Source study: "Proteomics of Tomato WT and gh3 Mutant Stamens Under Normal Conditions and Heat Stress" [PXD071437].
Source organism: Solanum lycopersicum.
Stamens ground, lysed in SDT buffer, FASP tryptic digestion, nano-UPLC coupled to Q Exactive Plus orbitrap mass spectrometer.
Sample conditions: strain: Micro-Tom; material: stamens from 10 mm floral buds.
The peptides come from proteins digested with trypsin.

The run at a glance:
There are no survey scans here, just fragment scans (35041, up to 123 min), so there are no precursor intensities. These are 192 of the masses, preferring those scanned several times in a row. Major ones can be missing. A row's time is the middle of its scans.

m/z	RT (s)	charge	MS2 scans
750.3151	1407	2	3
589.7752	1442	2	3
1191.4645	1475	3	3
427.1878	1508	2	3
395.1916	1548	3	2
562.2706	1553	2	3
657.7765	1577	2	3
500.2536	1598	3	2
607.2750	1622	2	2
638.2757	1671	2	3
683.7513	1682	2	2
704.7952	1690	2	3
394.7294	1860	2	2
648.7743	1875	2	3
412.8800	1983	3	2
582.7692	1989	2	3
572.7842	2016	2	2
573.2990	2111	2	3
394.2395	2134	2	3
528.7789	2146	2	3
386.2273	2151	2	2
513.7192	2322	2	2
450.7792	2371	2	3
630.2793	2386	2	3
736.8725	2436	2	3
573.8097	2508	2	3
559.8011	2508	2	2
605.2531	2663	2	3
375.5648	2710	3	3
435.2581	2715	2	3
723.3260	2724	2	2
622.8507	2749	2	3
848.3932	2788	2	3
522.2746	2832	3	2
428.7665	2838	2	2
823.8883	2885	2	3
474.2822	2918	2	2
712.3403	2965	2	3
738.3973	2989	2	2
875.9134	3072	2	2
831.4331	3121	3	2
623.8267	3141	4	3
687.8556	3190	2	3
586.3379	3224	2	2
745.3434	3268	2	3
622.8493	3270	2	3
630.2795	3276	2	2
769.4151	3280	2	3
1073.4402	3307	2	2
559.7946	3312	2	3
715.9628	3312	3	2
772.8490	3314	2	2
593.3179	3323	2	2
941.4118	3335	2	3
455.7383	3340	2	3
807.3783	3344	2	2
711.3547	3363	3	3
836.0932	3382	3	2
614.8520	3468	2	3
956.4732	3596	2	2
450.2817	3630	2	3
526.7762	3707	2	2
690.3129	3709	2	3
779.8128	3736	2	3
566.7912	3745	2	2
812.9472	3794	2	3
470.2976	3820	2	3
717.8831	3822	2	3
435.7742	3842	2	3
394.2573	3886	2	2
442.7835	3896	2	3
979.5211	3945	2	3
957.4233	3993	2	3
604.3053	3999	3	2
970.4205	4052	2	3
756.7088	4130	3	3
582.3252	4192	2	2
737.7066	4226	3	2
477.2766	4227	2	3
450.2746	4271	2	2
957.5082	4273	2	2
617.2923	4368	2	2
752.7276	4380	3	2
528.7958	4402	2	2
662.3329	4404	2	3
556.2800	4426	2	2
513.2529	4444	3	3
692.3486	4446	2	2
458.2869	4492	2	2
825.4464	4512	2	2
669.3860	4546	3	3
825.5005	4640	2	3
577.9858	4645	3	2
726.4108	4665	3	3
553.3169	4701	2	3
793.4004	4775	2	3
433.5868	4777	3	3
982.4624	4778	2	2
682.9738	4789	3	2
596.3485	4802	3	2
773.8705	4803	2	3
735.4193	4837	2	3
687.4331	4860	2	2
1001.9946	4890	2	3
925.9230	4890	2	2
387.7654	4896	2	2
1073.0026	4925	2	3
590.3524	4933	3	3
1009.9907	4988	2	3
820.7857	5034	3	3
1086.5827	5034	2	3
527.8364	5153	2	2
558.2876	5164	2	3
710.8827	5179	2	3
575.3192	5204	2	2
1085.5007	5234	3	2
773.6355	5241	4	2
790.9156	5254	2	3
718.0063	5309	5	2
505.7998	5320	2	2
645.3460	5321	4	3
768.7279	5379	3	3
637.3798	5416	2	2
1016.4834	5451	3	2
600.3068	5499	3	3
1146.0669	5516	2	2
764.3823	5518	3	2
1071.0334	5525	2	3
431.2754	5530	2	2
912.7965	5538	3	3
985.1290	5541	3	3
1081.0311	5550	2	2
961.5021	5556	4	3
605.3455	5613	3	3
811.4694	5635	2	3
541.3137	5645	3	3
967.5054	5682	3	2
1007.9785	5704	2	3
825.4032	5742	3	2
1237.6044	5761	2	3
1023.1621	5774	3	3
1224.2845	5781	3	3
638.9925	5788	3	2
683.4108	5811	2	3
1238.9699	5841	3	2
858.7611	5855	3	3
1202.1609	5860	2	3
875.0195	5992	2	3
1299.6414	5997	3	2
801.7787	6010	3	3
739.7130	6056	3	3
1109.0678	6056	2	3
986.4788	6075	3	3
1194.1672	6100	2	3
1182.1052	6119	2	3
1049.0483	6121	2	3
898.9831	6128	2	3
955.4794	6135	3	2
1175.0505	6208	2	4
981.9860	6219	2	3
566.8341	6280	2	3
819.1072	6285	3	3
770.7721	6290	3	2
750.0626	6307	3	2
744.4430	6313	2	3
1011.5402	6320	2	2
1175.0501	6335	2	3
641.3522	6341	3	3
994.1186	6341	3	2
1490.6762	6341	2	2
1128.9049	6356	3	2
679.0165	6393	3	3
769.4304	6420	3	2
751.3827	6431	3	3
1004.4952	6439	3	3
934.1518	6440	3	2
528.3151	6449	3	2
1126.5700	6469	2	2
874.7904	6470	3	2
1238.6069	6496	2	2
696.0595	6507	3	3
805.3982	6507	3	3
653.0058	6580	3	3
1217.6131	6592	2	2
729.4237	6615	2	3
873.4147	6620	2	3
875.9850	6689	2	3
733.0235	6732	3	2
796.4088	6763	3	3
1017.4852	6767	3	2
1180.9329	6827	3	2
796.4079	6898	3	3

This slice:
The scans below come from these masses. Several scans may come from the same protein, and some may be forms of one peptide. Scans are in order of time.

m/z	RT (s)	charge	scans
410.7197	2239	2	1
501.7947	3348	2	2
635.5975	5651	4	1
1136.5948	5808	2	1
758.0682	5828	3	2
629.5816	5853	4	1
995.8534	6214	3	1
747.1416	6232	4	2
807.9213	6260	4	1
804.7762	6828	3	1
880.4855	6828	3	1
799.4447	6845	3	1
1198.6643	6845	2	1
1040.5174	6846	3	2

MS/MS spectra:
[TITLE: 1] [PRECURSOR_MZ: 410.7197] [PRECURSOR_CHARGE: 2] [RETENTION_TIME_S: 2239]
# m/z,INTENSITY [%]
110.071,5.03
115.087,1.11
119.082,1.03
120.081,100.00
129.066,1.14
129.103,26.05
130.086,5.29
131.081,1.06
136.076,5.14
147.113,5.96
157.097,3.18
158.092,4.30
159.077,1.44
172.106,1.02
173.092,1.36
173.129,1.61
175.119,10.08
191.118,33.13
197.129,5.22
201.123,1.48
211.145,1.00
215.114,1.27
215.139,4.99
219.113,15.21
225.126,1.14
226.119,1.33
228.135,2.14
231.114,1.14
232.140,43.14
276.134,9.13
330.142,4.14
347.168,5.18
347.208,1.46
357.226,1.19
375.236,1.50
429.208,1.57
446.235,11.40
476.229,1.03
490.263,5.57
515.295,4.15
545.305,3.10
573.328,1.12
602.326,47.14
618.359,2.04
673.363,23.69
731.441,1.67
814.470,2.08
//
Identified fragments: 175.119 (y1), 232.140 (y2), 347.168 (y3), 446.235 (y4), 545.305 (y5), 602.326 (y6), 673.363 (y7), 219.113 (b2), 276.134 (b3), 158.092 (y1-NH3), 215.114 (y2-NH3), 330.142 (y3-NH3), 429.208 (y4-NH3), 191.118 (a2), 129.066 (AG internal), 129.103 (GV-CO internal), 157.097 (GV internal), 228.135 (AGV internal), 120.081 (imm F)
Candidates: {"FAGVVDGR": 0.99}
Protein: 5-methyltetrahydropteroyltriglutamate--homocysteine S-methyltransferase (ER69, A0A3Q7ILD3)

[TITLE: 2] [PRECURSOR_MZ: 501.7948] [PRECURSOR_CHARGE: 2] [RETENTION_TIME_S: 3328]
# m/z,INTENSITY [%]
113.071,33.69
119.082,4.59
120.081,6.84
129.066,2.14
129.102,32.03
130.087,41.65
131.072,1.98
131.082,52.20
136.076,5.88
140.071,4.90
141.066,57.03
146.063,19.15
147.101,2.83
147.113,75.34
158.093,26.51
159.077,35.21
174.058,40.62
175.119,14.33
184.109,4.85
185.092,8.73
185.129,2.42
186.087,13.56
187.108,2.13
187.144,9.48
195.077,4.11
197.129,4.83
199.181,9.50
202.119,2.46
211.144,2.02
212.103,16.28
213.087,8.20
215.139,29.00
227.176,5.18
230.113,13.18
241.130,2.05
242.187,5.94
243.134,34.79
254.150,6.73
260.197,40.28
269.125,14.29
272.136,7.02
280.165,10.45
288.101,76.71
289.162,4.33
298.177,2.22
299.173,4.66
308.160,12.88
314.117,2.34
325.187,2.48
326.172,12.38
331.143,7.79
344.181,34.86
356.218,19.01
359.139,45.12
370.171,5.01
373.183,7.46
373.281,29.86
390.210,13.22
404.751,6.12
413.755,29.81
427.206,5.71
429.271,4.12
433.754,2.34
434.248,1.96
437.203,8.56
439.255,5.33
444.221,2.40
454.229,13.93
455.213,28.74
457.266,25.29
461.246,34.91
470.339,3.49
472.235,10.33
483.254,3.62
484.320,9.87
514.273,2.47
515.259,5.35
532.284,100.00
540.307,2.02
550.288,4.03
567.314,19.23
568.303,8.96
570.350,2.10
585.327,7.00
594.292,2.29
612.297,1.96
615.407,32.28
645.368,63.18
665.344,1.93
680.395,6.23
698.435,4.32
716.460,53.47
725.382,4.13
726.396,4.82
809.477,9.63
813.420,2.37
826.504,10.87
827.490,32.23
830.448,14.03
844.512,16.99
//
Identified fragments: 147.113 (y1), 260.197 (y2), 373.281 (y3), 615.407 (y5), 716.460 (y6), 844.512 (y7), 159.077 (b2), 129.102 (y1-H2O), 130.087 (y1-NH3), 242.187 (y2-H2O), 826.504 (y7-H2O), 827.490 (y7-NH3), 413.755 (y7-H2O++), 141.066 (b2-H2O), 269.125 (b3-H2O), 370.171 (b4-H2O), 483.254 (b5-H2O), 612.297 (b6-H2O), 725.382 (b7-H2O), 131.082 (a2), 326.172 (TLE-H2O internal), 344.181 (TLE internal), 356.218 (LEL internal), 457.266 (TLEL internal)
Candidates: {"GTQTLELIK": 0.99}
Protein: 5-methyltetrahydropteroyltriglutamate--homocysteine S-methyltransferase (ER69, A0A3Q7ILD3)

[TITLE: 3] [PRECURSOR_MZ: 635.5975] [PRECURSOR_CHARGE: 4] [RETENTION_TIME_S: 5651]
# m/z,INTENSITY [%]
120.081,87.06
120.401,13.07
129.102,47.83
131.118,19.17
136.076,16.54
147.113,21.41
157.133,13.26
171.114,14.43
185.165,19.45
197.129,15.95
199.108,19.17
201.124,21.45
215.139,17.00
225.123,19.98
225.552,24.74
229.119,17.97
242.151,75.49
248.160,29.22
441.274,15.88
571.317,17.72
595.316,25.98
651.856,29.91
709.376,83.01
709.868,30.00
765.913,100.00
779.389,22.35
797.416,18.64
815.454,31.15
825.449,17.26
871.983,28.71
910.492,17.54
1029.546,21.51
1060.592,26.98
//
Identified fragments: 147.113 (y1), 248.160 (y2), 595.316 (y5), 1060.592 (y9), 651.856 (y11++), 709.376 (y12++), 765.913 (y13++), 815.454 (y14++), 871.983 (y15++), 242.151 (b2), 797.416 (b7), 910.492 (b8), 129.102 (y1-H2O), 225.123 (b2-NH3), 779.389 (b7-H2O), 171.114 (PT-CO internal), 197.129 (TL-H2O internal), 199.108 (PT internal), 201.124 (LD-CO internal), 215.139 (TL internal), 229.119 (LD internal), 441.274 (LVLD internal), 120.081 (imm F)
Candidates: {"IQLDEPTLVLDLESHKLEAFTK": 0.90}
Protein: 5-methyltetrahydropteroyltriglutamate--homocysteine S-methyltransferase (ER69, A0A3Q7ILD3)

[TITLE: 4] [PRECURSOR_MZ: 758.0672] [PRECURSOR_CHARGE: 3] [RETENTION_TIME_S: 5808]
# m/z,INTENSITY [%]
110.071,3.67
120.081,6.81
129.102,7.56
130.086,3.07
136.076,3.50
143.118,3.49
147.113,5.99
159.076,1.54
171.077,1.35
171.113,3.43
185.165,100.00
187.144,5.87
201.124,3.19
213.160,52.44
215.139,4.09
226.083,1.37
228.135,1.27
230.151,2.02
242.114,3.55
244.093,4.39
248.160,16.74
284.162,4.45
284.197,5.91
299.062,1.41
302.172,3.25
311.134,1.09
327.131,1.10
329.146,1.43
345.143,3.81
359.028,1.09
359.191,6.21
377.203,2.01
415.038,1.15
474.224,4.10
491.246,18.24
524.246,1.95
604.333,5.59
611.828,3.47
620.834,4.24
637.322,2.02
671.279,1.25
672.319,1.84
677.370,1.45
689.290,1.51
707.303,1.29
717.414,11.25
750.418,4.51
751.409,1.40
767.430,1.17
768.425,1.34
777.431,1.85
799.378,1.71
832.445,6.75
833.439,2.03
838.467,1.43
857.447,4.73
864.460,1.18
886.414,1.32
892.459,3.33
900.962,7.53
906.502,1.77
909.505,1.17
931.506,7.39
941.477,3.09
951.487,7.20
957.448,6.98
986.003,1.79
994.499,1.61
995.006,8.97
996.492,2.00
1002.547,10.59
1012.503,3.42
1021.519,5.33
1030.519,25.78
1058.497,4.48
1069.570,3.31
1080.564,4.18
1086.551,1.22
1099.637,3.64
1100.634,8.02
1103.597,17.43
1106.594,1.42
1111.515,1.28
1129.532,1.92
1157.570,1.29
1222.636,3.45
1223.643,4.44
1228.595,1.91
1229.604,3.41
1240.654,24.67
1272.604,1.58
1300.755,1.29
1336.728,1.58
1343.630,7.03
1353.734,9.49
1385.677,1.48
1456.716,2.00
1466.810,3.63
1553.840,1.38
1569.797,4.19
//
Identified fragments: 147.113 (y1), 248.160 (y2), 377.203 (y3), 491.246 (y4), 604.333 (y5), 717.414 (y6), 832.445 (y7), 931.506 (y8), 1002.547 (y9), 1103.597 (y10), 1240.654 (y11), 620.834 (y11++), 1353.734 (y12), 677.370 (y12++), 1466.810 (y13), 1553.840 (y14), 777.431 (y14++), 857.447 (y15++), 900.962 (y16++), 951.487 (y17++), 995.006 (y18++), 1030.519 (y19++), 213.160 (b2), 284.197 (b3), 129.102 (y1-H2O), 130.086 (y1-NH3), 230.151 (y2-H2O), 359.191 (y3-H2O), 474.224 (y4-NH3), 1222.636 (y11-H2O), 611.828 (y11-H2O++), 768.425 (y14-H2O++), 986.003 (y18-H2O++), 1021.519 (y19-H2O++), 185.165 (a2), 143.118 (VA-CO internal), 159.076 (AS internal), 171.113 (VA internal), 201.124 (SL internal), 226.083 (NE-H2O internal), 228.135 (IN internal), 244.093 (NE internal), 327.131 (NET-H2O internal), 345.143 (NET internal), 110.071 (imm H), 1223.643 (y11-H2O 13C)
Candidates: {"LVASTSC(cam)SLLHTAVDLINETK": 0.99}
Protein: 5-methyltetrahydropteroyltriglutamate--homocysteine S-methyltransferase (ER69, A0A3Q7ILD3)

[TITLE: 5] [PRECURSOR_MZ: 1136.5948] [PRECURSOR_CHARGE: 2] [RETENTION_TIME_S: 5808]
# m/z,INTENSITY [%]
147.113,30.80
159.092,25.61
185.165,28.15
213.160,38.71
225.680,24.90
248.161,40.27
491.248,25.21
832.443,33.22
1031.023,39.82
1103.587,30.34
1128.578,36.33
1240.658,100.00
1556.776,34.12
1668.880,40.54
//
The same neutral mass as scan 4, at another charge and at about the same time. Shared peaks include scan 4's b2, y1, y2, y4, y7, y10 and y11.
Identified fragments: 147.113 (y1), 248.161 (y2), 491.248 (y4), 832.443 (y7), 1103.587 (y10), 1240.658 (y11), 213.160 (b2), 1668.880 (b16), 185.165 (a2)
Candidates: {"LVASTSC(cam)SLLHTAVDLINETK": 0.90}
Protein: 5-methyltetrahydropteroyltriglutamate--homocysteine S-methyltransferase (ER69, A0A3Q7ILD3)

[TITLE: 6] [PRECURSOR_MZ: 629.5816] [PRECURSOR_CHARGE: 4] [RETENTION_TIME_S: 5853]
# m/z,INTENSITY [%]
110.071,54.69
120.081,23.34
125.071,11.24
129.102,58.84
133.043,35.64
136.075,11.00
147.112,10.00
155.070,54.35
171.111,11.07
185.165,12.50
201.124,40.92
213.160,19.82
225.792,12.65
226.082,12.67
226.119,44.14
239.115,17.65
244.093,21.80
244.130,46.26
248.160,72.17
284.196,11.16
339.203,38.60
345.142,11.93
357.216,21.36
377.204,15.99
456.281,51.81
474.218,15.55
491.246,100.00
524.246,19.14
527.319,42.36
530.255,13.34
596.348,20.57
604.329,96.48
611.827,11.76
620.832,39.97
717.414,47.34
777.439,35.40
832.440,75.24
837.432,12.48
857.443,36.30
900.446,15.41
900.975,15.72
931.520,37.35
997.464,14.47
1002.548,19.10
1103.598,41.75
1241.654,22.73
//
Compared with scan 4, the neutral mass is about 243.12 Da heavier. Shared peaks include scan 4's y6, y7, y8, y9, y10, y11++, y14++ and y15++. Moved by the same mass: scan 4's b2 to 456.281 (b4 here), b3 to 527.319 (b5 here).
Identified fragments: 147.112 (y1), 248.160 (y2), 377.204 (y3), 491.246 (y4), 604.329 (y5), 717.414 (y6), 832.440 (y7), 931.520 (y8), 1002.548 (y9), 1103.598 (y10), 620.832 (y11++), 777.439 (y14++), 857.443 (y15++), 244.130 (b2), 357.216 (b3), 456.281 (b4), 527.319 (b5), 129.102 (y1-H2O), 474.218 (y4-NH3), 611.827 (y11-H2O++), 226.119 (b2-H2O), 339.203 (b3-H2O), 596.348 (b6-H2O), 171.111 (VA internal), 185.165 (LV-CO internal), 201.124 (SL internal), 213.160 (LV internal), 226.082 (NE-H2O internal), 239.115 (HT internal), 244.093 (NE internal), 284.196 (LVA internal), 345.142 (NET internal), 110.071 (imm H), 133.043 (imm C(cam))
Candidates: {"DKLVASTSC(cam)SLLHTAVDLINETK": 0.99}
Protein: 5-methyltetrahydropteroyltriglutamate--homocysteine S-methyltransferase (ER69, A0A3Q7ILD3)

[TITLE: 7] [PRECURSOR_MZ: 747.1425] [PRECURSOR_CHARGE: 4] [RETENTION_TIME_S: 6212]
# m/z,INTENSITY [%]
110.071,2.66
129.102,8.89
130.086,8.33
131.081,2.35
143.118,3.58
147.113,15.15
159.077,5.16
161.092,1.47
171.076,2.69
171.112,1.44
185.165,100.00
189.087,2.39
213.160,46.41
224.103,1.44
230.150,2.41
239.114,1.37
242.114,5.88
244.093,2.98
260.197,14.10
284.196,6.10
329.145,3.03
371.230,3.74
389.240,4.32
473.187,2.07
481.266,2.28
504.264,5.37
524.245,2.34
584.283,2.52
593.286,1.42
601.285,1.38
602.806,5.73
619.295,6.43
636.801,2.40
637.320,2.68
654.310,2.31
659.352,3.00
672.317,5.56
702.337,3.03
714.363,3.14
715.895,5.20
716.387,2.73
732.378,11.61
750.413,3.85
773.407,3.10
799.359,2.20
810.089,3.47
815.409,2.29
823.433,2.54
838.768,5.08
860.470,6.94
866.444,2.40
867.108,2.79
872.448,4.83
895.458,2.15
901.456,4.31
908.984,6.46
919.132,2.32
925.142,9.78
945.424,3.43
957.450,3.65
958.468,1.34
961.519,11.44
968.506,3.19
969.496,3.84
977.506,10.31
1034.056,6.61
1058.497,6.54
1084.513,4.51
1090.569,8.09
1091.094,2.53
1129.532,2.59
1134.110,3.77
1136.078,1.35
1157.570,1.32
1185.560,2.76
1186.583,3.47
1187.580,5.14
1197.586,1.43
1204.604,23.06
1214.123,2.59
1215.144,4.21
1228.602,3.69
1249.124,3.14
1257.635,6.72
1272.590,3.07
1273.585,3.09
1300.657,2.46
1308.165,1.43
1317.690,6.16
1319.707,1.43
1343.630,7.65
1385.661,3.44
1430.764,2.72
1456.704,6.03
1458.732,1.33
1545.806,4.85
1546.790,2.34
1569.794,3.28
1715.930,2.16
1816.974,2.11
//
Compared with scan 4, the neutral mass is about 713.36 Da heavier. Recurring here: scan 4's b2, b3 and y1. Moved by the same mass: that scan's y2 to 961.519 (y8 here), y3 to 1090.569 (y9 here), y4 to 1204.604 (y10 here), y5 to 1317.690 (y11 here), y6 to 1430.764 (y12 here).
Identified fragments: 147.113 (y1), 260.197 (y2), 389.240 (y3), 504.264 (y4), 619.295 (y5), 732.378 (y6), 860.470 (y7), 961.519 (y8), 481.266 (y8++), 1090.569 (y9), 1204.604 (y10), 602.806 (y10++), 1317.690 (y11), 659.352 (y11++), 1430.764 (y12), 715.895 (y12++), 1545.806 (y13), 773.407 (y13++), 1715.930 (y15), 1816.974 (y16), 908.984 (y16++), 977.506 (y17++), 1034.056 (y18++), 1134.110 (y20++), 1214.123 (y21++), 1257.635 (y22++), 838.768 (y22+++), 1308.165 (y23++), 872.448 (y23+++), 901.456 (y24+++), 925.142 (y25+++), 213.160 (b2), 284.196 (b3), 371.230 (b4), 866.444 (b24+++), 129.102 (y1-H2O), 130.086 (y1-NH3), 601.285 (y5-H2O), 714.363 (y6-H2O), 1186.583 (y10-H2O), 1187.580 (y10-NH3), 1300.657 (y11-NH3), 968.506 (y17-H2O++), 1249.124 (y22-NH3++), 185.165 (a2), 131.081 (AS-CO internal), 143.118 (VA-CO internal), 159.077 (AS internal), 161.092 (ST-CO internal), 171.076 (ST-H2O internal), 171.112 (VA internal), 189.087 (ST internal), 230.150 (TK internal), 239.114 (HT internal), 244.093 (NE internal), 473.187 (LDDE internal), 110.071 (imm H)
Candidates: {"LVASTSC(cam)SLLHTAVDLINETKLDDEIK": 0.99}
Protein: 5-methyltetrahydropteroyltriglutamate--homocysteine S-methyltransferase (ER69, A0A3Q7ILD3)

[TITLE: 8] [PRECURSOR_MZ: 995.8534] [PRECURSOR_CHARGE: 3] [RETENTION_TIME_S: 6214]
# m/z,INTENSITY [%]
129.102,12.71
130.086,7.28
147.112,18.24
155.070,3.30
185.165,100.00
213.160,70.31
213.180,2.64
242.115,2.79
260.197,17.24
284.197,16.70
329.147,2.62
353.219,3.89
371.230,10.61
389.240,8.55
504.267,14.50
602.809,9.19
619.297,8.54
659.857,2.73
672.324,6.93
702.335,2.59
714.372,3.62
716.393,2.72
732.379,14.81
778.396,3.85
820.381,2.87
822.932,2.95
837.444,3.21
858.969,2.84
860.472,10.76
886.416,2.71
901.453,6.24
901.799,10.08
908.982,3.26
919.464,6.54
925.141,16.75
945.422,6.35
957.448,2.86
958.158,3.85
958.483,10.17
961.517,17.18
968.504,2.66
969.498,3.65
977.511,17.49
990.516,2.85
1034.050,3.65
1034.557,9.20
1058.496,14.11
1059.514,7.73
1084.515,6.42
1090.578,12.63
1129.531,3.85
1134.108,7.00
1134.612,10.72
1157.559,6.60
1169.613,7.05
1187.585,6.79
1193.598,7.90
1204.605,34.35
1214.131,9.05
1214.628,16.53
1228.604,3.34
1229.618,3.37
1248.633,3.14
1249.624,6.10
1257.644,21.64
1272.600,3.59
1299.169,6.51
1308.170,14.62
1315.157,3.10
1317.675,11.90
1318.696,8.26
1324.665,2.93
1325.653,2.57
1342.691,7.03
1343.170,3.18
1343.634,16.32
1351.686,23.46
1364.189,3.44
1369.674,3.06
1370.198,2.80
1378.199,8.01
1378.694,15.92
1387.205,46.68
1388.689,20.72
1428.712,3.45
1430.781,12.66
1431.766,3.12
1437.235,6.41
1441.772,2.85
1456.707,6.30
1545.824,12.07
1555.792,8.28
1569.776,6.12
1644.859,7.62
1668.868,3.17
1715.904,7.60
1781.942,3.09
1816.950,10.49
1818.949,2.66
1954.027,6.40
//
The same neutral mass as scan 7, in a different charge state and at about the same time. Recurring here: scan 7's y16++, y17++, y18++, y20++, y21++, y22++, y23++ and y25+++.
Identified fragments: 147.112 (y1), 260.197 (y2), 389.240 (y3), 504.267 (y4), 619.297 (y5), 732.379 (y6), 860.472 (y7), 961.517 (y8), 1090.578 (y9), 1204.605 (y10), 602.809 (y10++), 1317.675 (y11), 1430.781 (y12), 1545.824 (y13), 1644.859 (y14), 822.932 (y14++), 1715.904 (y15), 1816.950 (y16), 908.982 (y16++), 1954.027 (y17), 977.511 (y17++), 1034.050 (y18++), 1134.108 (y20++), 1214.131 (y21++), 1257.644 (y22++), 1308.170 (y23++), 1351.686 (y24++), 1387.205 (y25++), 925.141 (y25+++), 958.158 (y26+++), 213.160 (b2), 284.197 (b3), 371.230 (b4), 919.464 (b9), 1169.613 (b11), 1555.792 (b15), 778.396 (b15++), 1668.868 (b16), 1781.942 (b17), 1299.169 (b24++), 129.102 (y1-H2O), 130.086 (y1-NH3), 714.372 (y6-H2O), 1187.585 (y10-NH3), 968.504 (y17-H2O++), 1248.633 (y22-H2O++), 1342.691 (y24-H2O++), 1343.170 (y24-NH3++), 1378.199 (y25-H2O++), 1378.694 (y25-NH3++), 353.219 (b4-H2O), 901.453 (b9-H2O), 185.165 (a2), 1134.612 (y20++ 13C), 1214.628 (y21++ 13C)
Candidates: {"LVASTSC(cam)SLLHTAVDLINETKLDDEIK": 0.99}
Protein: 5-methyltetrahydropteroyltriglutamate--homocysteine S-methyltransferase (ER69, A0A3Q7ILD3)

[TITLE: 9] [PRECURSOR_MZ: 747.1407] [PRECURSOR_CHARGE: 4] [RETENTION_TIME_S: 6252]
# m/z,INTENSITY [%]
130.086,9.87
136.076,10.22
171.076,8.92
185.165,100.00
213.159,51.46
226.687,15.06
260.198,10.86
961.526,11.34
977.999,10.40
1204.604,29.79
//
Same neutral mass as scan 8, at another charge. The peaks in common include that scan's b2, y2, y8 and y10.
Identified fragments: 260.198 (y2), 961.526 (y8), 1204.604 (y10), 213.159 (b2), 130.086 (y1-NH3), 185.165 (a2)
Candidates: {"LVASTSC(cam)SLLHTAVDLINETKLDDEIK": 0.60}
Protein: 5-methyltetrahydropteroyltriglutamate--homocysteine S-methyltransferase (ER69, A0A3Q7ILD3), if the peptide is right

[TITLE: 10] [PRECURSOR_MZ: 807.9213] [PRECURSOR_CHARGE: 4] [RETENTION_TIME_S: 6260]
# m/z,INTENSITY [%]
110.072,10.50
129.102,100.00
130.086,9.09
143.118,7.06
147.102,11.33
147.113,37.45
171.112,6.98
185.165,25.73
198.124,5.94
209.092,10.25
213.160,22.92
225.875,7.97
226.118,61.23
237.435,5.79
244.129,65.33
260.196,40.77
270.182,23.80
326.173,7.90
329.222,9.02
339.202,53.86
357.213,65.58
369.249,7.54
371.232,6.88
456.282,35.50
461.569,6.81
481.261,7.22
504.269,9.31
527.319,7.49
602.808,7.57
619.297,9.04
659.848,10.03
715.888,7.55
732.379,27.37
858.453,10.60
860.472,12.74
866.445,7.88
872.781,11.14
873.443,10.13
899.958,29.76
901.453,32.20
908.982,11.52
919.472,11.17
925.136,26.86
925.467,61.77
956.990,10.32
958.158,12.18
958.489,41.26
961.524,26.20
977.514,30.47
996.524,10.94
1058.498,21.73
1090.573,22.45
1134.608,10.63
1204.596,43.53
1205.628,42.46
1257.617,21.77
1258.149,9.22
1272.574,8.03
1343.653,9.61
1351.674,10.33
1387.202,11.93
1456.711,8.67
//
Relative to scan 7, this peptide measures about 243.12 Da heavier. Shared peaks include scan 7's y9, y10, y10++, y12++, y16++, y17++, y24+++ and y25+++. Moved by the same mass: that scan's b2 to 456.282 (b4 here), b3 to 527.319 (b5 here).
Identified fragments: 147.113 (y1), 260.196 (y2), 504.269 (y4), 619.297 (y5), 732.379 (y6), 860.472 (y7), 961.524 (y8), 481.261 (y8++), 1090.573 (y9), 1204.596 (y10), 602.808 (y10++), 715.888 (y12++), 858.453 (y15++), 908.982 (y16++), 977.514 (y17++), 1351.674 (y24++), 901.453 (y24+++), 1387.202 (y25++), 925.136 (y25+++), 958.158 (y26+++), 244.129 (b2), 357.213 (b3), 456.282 (b4), 527.319 (b5), 899.958 (b17++), 129.102 (y1-H2O), 130.086 (y1-NH3), 371.232 (y3-H2O), 1205.628 (y21-NH3++), 226.118 (b2-H2O), 339.202 (b3-H2O), 329.222 (a3), 143.118 (VA-CO internal), 171.112 (VA internal), 185.165 (LV-CO internal), 213.160 (LV internal), 110.072 (imm H), 925.467 (y25+++ 13C)
Candidates: {"DKLVASTSC(cam)SLLHTAVDLINETKLDDEIK": 0.99}
Protein: 5-methyltetrahydropteroyltriglutamate--homocysteine S-methyltransferase (ER69, A0A3Q7ILD3)

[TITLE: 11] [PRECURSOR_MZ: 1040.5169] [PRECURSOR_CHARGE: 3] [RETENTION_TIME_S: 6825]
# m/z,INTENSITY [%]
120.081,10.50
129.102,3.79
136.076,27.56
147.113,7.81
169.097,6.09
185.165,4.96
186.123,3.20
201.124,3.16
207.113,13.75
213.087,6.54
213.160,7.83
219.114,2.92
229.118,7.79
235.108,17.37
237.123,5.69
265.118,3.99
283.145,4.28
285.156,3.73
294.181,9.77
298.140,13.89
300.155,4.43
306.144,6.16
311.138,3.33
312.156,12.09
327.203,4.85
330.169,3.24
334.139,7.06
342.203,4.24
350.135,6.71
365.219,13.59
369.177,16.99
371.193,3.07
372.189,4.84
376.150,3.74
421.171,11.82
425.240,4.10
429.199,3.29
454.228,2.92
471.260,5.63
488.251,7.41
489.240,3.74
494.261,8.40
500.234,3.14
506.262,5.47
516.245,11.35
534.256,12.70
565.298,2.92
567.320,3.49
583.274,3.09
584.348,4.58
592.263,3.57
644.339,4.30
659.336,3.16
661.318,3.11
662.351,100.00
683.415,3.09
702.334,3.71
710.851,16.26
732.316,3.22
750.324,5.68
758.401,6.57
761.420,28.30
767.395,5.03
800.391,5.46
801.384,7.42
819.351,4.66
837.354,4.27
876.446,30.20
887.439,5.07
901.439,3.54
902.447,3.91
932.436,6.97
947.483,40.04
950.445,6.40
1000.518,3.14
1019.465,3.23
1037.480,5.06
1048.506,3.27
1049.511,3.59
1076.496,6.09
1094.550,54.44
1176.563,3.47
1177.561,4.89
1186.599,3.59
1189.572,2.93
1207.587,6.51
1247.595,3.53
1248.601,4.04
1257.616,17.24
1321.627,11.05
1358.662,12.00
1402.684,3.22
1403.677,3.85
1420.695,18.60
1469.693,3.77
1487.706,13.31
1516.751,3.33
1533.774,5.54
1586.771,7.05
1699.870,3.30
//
Identified fragments: 147.113 (y1), 294.181 (y2), 365.219 (y3), 494.261 (y4), 565.298 (y5), 662.351 (y6), 761.420 (y7), 876.446 (y8), 947.483 (y9), 1094.550 (y10), 1257.616 (y11), 1358.662 (y12), 1487.706 (y13), 1586.771 (y14), 1699.870 (y15), 235.108 (b2), 306.144 (b3), 421.171 (b4), 534.256 (b5), 750.324 (b7), 950.445 (b9), 1037.480 (b10), 1207.587 (b12), 1321.627 (b13), 1420.695 (b14), 1533.774 (b15), 129.102 (y1-H2O), 644.339 (y6-H2O), 1469.693 (y13-H2O), 516.245 (b5-H2O), 732.316 (b7-H2O), 819.351 (b8-H2O), 932.436 (b9-H2O), 1019.465 (b10-H2O), 1076.496 (b11-H2O), 1189.572 (b12-H2O), 1402.684 (b14-H2O), 1403.677 (b14-NH3), 1516.751 (b15-NH3), 207.113 (a2), 506.262 (a5), 169.097 (PA internal), 185.165 (VL-CO internal), 201.124 (SL internal), 213.160 (VL internal), 219.114 (FA internal), 229.118 (DL internal), 237.123 (TY-CO internal), 265.118 (TY internal), 283.145 (YF-CO internal), 285.156 (GLN internal), 298.140 (PAE internal), 300.155 (ADL internal), 311.138 (YF internal), 312.156 (DVP internal), 327.203 (LNV internal), 334.139 (FAD internal), 342.203 (LVE internal), 350.135 (YAD internal), 369.177 (PAEA internal), 372.189 (SGLN internal), 429.199 (ADLE internal), 120.081 (imm F), 136.076 (imm Y)
Candidates: {"AYADLESSLSGLNVLVETYFADVPAEAFK": 0.99}
Protein: 5-methyltetrahydropteroyltriglutamate--homocysteine S-methyltransferase (ER69, A0A3Q7ILD3)

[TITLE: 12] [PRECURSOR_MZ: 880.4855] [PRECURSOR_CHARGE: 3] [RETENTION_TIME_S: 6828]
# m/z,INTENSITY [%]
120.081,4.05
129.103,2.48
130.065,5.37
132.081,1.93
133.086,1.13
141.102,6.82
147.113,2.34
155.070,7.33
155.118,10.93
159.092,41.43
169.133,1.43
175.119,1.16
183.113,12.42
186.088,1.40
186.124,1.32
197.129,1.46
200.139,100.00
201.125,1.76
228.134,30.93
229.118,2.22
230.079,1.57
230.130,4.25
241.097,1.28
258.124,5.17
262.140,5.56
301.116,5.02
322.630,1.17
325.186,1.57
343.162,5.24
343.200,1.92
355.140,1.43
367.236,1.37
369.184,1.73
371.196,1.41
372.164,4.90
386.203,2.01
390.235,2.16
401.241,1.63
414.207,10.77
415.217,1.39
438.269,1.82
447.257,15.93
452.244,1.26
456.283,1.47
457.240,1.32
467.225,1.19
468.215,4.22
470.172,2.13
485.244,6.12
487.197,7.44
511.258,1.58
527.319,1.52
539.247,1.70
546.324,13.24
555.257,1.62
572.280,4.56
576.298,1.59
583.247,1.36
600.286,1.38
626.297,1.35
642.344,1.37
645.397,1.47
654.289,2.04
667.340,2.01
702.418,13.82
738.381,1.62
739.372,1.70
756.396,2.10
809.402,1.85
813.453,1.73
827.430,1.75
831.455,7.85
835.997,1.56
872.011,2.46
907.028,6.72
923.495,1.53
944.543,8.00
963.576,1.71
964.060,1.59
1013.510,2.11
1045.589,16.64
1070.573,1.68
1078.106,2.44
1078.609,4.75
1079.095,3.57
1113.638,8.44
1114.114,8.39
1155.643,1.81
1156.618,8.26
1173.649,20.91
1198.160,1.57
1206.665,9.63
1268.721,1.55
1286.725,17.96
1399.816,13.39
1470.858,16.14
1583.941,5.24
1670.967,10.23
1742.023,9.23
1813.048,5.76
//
Identified fragments: 147.113 (y1), 262.140 (y2), 390.235 (y3), 447.257 (y4), 546.324 (y5), 645.397 (y6), 702.418 (y7), 831.455 (y8), 944.543 (y9), 1045.589 (y10), 1173.649 (y11), 1286.725 (y12), 1399.816 (y13), 1470.858 (y14), 1583.941 (y15), 1670.967 (y16), 835.997 (y16++), 1742.023 (y17), 1813.048 (y18), 907.028 (y18++), 963.576 (y19++), 1078.106 (y21++), 1113.638 (y22++), 1206.665 (y23++), 228.134 (b2), 485.244 (b4), 129.103 (y1-H2O), 343.200 (y7-NH3++), 813.453 (y8-H2O), 1155.643 (y11-H2O), 1156.618 (y11-NH3), 1268.721 (y12-H2O), 1198.160 (y23-NH3++), 809.402 (b7-H2O), 200.139 (a2), 183.113 (SL-H2O internal), 186.088 (AN internal), 186.124 (GK internal), 201.125 (SL internal), 229.118 (DL internal), 230.079 (ND internal), 230.130 (WA-CO internal), 258.124 (WA internal), 301.116 (AND internal), 343.162 (NDL internal), 371.196 (DLAA internal), 372.164 (WAN internal), 456.283 (LLQT internal), 487.197 (WAND internal), 159.092 (imm W), 1078.609 (y21++ 13C)
Candidates: {"NIWANDLAASLALLQTLEGVVGKDK": 0.99}
Protein: 5-methyltetrahydropteroyltriglutamate--homocysteine S-methyltransferase (ER69, A0A3Q7ILD3)

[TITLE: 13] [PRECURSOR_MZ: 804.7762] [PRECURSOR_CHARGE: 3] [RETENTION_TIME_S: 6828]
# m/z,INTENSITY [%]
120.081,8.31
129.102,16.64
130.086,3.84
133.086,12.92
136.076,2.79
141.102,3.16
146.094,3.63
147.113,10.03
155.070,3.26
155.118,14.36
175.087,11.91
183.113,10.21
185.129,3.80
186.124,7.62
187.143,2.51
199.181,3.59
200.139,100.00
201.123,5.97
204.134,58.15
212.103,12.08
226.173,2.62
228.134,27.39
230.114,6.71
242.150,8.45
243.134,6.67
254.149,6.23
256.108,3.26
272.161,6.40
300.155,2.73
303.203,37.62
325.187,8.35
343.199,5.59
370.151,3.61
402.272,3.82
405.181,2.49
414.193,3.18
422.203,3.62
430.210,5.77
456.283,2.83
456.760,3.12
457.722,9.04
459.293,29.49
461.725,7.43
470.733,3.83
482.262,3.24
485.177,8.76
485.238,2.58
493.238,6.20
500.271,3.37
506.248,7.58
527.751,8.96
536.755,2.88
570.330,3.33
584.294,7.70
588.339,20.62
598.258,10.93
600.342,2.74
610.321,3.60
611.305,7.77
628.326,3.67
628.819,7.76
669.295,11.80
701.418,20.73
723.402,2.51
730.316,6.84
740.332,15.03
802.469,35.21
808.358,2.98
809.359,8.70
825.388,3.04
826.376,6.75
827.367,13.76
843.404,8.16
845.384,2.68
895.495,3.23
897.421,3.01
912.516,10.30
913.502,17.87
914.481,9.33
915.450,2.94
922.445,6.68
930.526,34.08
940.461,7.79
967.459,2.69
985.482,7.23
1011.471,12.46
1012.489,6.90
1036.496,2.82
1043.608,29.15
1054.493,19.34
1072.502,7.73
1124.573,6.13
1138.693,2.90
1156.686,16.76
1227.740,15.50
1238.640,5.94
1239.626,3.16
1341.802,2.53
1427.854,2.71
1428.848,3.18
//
Identified fragments: 147.113 (y1), 204.134 (y2), 303.203 (y3), 402.272 (y4), 459.293 (y5), 588.339 (y6), 701.418 (y7), 802.469 (y8), 930.526 (y9), 1043.608 (y10), 1156.686 (y11), 1227.740 (y12), 1427.854 (y14), 228.134 (b2), 430.210 (b3), 730.316 (b6), 843.404 (b7), 985.482 (b9), 1072.502 (b10), 129.102 (y1-H2O), 130.086 (y1-NH3), 186.124 (y2-H2O), 570.330 (y6-H2O), 912.516 (y9-H2O), 913.502 (y9-NH3), 456.760 (y9-H2O++), 1138.693 (y11-H2O), 598.258 (b5-NH3), 825.388 (b7-H2O), 826.376 (b7-NH3), 897.421 (b8-NH3), 967.459 (b9-H2O), 1054.493 (b10-H2O), 200.139 (a2), 183.113 (SL-H2O internal), 185.129 (LA internal), 201.123 (SL internal), 212.103 (QT-H2O internal), 230.114 (QT internal), 242.150 (LQ internal), 243.134 (LE internal), 254.149 (ASL-H2O internal), 272.161 (ASL internal), 300.155 (DLA internal), 325.187 (LQT-H2O internal), 343.199 (LQT internal), 456.283 (LLQT internal), 1428.848 (y14 13C)
Candidates: {"NIW(ox)ANDLAASLALLQTLEGVVGK": 0.90}
Protein: 5-methyltetrahydropteroyltriglutamate--homocysteine S-methyltransferase (ER69, A0A3Q7ILD3)

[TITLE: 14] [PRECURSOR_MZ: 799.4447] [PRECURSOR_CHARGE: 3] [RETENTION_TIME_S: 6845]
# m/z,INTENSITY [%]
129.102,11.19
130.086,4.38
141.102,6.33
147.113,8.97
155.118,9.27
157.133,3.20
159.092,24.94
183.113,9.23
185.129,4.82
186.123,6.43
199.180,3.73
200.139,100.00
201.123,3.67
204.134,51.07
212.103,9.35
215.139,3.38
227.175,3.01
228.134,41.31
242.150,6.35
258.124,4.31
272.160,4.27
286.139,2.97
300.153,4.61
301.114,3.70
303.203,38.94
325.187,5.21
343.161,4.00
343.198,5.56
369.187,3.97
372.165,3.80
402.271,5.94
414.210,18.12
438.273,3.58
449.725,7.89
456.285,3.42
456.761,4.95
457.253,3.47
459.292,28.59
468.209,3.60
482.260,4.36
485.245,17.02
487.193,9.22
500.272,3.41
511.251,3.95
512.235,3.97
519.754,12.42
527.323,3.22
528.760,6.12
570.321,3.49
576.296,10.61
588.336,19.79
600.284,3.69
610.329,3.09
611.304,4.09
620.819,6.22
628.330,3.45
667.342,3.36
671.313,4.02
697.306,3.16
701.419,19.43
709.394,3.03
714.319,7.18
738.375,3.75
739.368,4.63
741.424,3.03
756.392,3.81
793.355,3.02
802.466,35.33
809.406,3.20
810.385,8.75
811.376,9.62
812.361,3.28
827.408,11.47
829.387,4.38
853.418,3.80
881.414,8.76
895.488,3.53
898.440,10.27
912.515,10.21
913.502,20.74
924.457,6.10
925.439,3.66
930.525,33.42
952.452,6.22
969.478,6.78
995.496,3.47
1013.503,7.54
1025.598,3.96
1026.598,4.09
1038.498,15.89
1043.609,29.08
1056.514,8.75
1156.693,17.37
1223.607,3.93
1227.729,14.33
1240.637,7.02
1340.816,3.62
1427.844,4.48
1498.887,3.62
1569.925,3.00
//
Relative to scan 13, this peptide measures about 15.99 Da lighter. Shared peaks include that scan's y6, y7, y8, y9, y10, y11, y12 and y14. Moved by the same mass: scan 13's b3 to 414.210, b6 to 714.319, b7 to 827.408, b9 to 969.478, b10 to 1056.514.
Identified fragments: 147.113 (y1), 204.134 (y2), 303.203 (y3), 402.271 (y4), 459.292 (y5), 588.336 (y6), 701.419 (y7), 802.466 (y8), 930.525 (y9), 1043.609 (y10), 1156.693 (y11), 1227.729 (y12), 1340.816 (y13), 1427.844 (y14), 1498.887 (y15), 1569.925 (y16), 228.134 (b2), 414.210 (b3), 485.245 (b4), 714.319 (b6), 827.408 (b7), 898.440 (b8), 969.478 (b9), 1056.514 (b10), 1240.637 (b12), 129.102 (y1-H2O), 130.086 (y1-NH3), 186.123 (y2-H2O), 570.321 (y6-H2O), 912.515 (y9-H2O), 913.502 (y9-NH3), 456.761 (y9-H2O++), 457.253 (y9-NH3++), 1025.598 (y10-H2O), 810.385 (b7-NH3), 881.414 (b8-NH3), 952.452 (b9-NH3), 1038.498 (b10-H2O), 1223.607 (b12-NH3), 200.139 (a2), 157.133 (LA-CO internal), 183.113 (SL-H2O internal), 185.129 (LA internal), 199.180 (LL-CO internal), 201.123 (SL internal), 215.139 (TL internal), 227.175 (LL internal), 242.150 (LQ internal), 258.124 (WA internal), 272.160 (ASL internal), 286.139 (EGV internal), 300.153 (DLA internal), 301.114 (AND internal), 325.187 (LQT-H2O internal), 343.161 (NDL internal), 343.198 (LQT internal), 372.165 (WAN internal), 487.193 (WAND internal), 159.092 (imm W), 1026.598 (y10-H2O 13C)
Candidates: {"NIWANDLAASLALLQTLEGVVGK": 0.99}
Protein: 5-methyltetrahydropteroyltriglutamate--homocysteine S-methyltransferase (ER69, A0A3Q7ILD3)

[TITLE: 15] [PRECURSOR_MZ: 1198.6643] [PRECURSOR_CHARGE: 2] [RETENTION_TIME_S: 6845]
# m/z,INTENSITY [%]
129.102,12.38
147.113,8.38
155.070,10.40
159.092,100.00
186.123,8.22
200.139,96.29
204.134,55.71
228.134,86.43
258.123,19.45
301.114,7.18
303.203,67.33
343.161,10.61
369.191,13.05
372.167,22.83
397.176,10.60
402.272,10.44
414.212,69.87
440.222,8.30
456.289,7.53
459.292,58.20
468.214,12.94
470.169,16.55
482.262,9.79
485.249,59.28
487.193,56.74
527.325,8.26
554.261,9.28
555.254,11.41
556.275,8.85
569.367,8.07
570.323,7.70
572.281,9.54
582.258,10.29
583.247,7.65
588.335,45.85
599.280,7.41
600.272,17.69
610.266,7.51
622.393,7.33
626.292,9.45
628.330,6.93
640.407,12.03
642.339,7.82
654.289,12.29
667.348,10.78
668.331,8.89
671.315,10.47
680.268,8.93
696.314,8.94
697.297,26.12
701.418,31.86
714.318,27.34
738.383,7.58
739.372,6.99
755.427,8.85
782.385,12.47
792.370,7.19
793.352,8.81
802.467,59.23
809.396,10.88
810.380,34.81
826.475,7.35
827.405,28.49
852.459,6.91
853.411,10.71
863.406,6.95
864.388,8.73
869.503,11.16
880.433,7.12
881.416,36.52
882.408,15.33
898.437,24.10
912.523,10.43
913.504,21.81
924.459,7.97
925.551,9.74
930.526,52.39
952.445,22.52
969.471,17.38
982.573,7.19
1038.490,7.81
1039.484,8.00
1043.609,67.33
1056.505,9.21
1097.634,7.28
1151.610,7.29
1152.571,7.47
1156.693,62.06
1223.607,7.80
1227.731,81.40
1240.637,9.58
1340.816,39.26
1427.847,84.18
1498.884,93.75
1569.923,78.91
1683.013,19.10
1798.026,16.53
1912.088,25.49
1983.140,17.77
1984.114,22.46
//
Same neutral mass as scan 14, at another charge and at about the same time. Shared peaks include scan 14's y9, y10, y11, y12, y13, y14, y15 and y16.
Identified fragments: 147.113 (y1), 204.134 (y2), 303.203 (y3), 402.272 (y4), 459.292 (y5), 588.335 (y6), 701.418 (y7), 802.467 (y8), 930.526 (y9), 1043.609 (y10), 1156.693 (y11), 1227.731 (y12), 1340.816 (y13), 1427.847 (y14), 1498.884 (y15), 1569.923 (y16), 1683.013 (y17), 1798.026 (y18), 1912.088 (y19), 228.134 (b2), 414.212 (b3), 485.249 (b4), 714.318 (b6), 827.405 (b7), 898.437 (b8), 969.471 (b9), 1056.505 (b10), 1240.637 (b12), 129.102 (y1-H2O), 186.123 (y2-H2O), 570.323 (y6-H2O), 912.523 (y9-H2O), 913.504 (y9-NH3), 696.314 (b6-H2O), 697.297 (b6-NH3), 809.396 (b7-H2O), 810.380 (b7-NH3), 880.433 (b8-H2O), 881.416 (b8-NH3), 952.445 (b9-NH3), 1039.484 (b10-NH3), 1152.571 (b11-NH3), 1223.607 (b12-NH3), 200.139 (a2), 258.123 (WA internal), 301.114 (AND internal), 343.161 (NDL internal), 372.167 (WAN internal), 487.193 (WAND internal), 159.092 (imm W)
Candidates: {"NIWANDLAASLALLQTLEGVVGK": 0.99}
Protein: 5-methyltetrahydropteroyltriglutamate--homocysteine S-methyltransferase (ER69, A0A3Q7ILD3)

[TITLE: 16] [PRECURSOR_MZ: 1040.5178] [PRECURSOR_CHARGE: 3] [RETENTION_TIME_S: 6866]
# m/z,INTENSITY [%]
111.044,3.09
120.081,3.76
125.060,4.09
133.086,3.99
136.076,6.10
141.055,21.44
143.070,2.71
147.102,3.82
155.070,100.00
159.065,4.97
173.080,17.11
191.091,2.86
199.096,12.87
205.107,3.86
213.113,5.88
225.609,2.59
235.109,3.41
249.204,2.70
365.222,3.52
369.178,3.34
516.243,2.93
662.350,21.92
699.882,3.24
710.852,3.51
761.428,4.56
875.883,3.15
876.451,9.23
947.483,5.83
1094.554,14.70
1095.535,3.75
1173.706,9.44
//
Same precursor as scan 11. The peaks in common include that scan's b2, y3, y6, y7, y8, y9 and y10.
Identified fragments: 365.222 (y3), 662.350 (y6), 761.428 (y7), 876.451 (y8), 947.483 (y9), 1094.554 (y10), 235.109 (b2), 516.243 (b5-H2O), 369.178 (PAEA internal), 120.081 (imm F), 136.076 (imm Y)
Candidates: {"AYADLESSLSGLNVLVETYFADVPAEAFK": 0.90}
Protein: 5-methyltetrahydropteroyltriglutamate--homocysteine S-methyltransferase (ER69, A0A3Q7ILD3)

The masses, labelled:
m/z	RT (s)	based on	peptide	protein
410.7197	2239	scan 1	FAGVVDGR	ER69
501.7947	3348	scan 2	GTQTLELIK	ER69
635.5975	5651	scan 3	IQLDEPTLVLDLESHKLEAFTK	ER69
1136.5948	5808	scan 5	LVASTSC(cam)SLLHTAVDLINETK	ER69
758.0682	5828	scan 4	LVASTSC(cam)SLLHTAVDLINETK	ER69
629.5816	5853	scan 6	DKLVASTSC(cam)SLLHTAVDLINETK	ER69
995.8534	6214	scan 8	LVASTSC(cam)SLLHTAVDLINETKLDDEIK	ER69
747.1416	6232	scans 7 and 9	LVASTSC(cam)SLLHTAVDLINETKLDDEIK	ER69
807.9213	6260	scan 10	DKLVASTSC(cam)SLLHTAVDLINETKLDDEIK	ER69
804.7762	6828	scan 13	NIW(ox)ANDLAASLALLQTLEGVVGK	ER69
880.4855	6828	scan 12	NIWANDLAASLALLQTLEGVVGKDK	ER69
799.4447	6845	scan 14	NIWANDLAASLALLQTLEGVVGK	ER69
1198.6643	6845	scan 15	NIWANDLAASLALLQTLEGVVGK	ER69
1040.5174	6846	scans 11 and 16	AYADLESSLSGLNVLVETYFADVPAEAFK	ER69

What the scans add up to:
- Scans 1, 2, 3, 4, 5, 6, 7, 8, 10, 11, 12, 13, 14, 15 and 16: 10 peptides of 5-methyltetrahydropteroyltriglutamate--homocysteine S-methyltransferase (ER69, A0A3Q7ILD3). These scans cover residues 203-253, 271-279 and 289-348 of its 765 residues. Scan 9 may belong here too.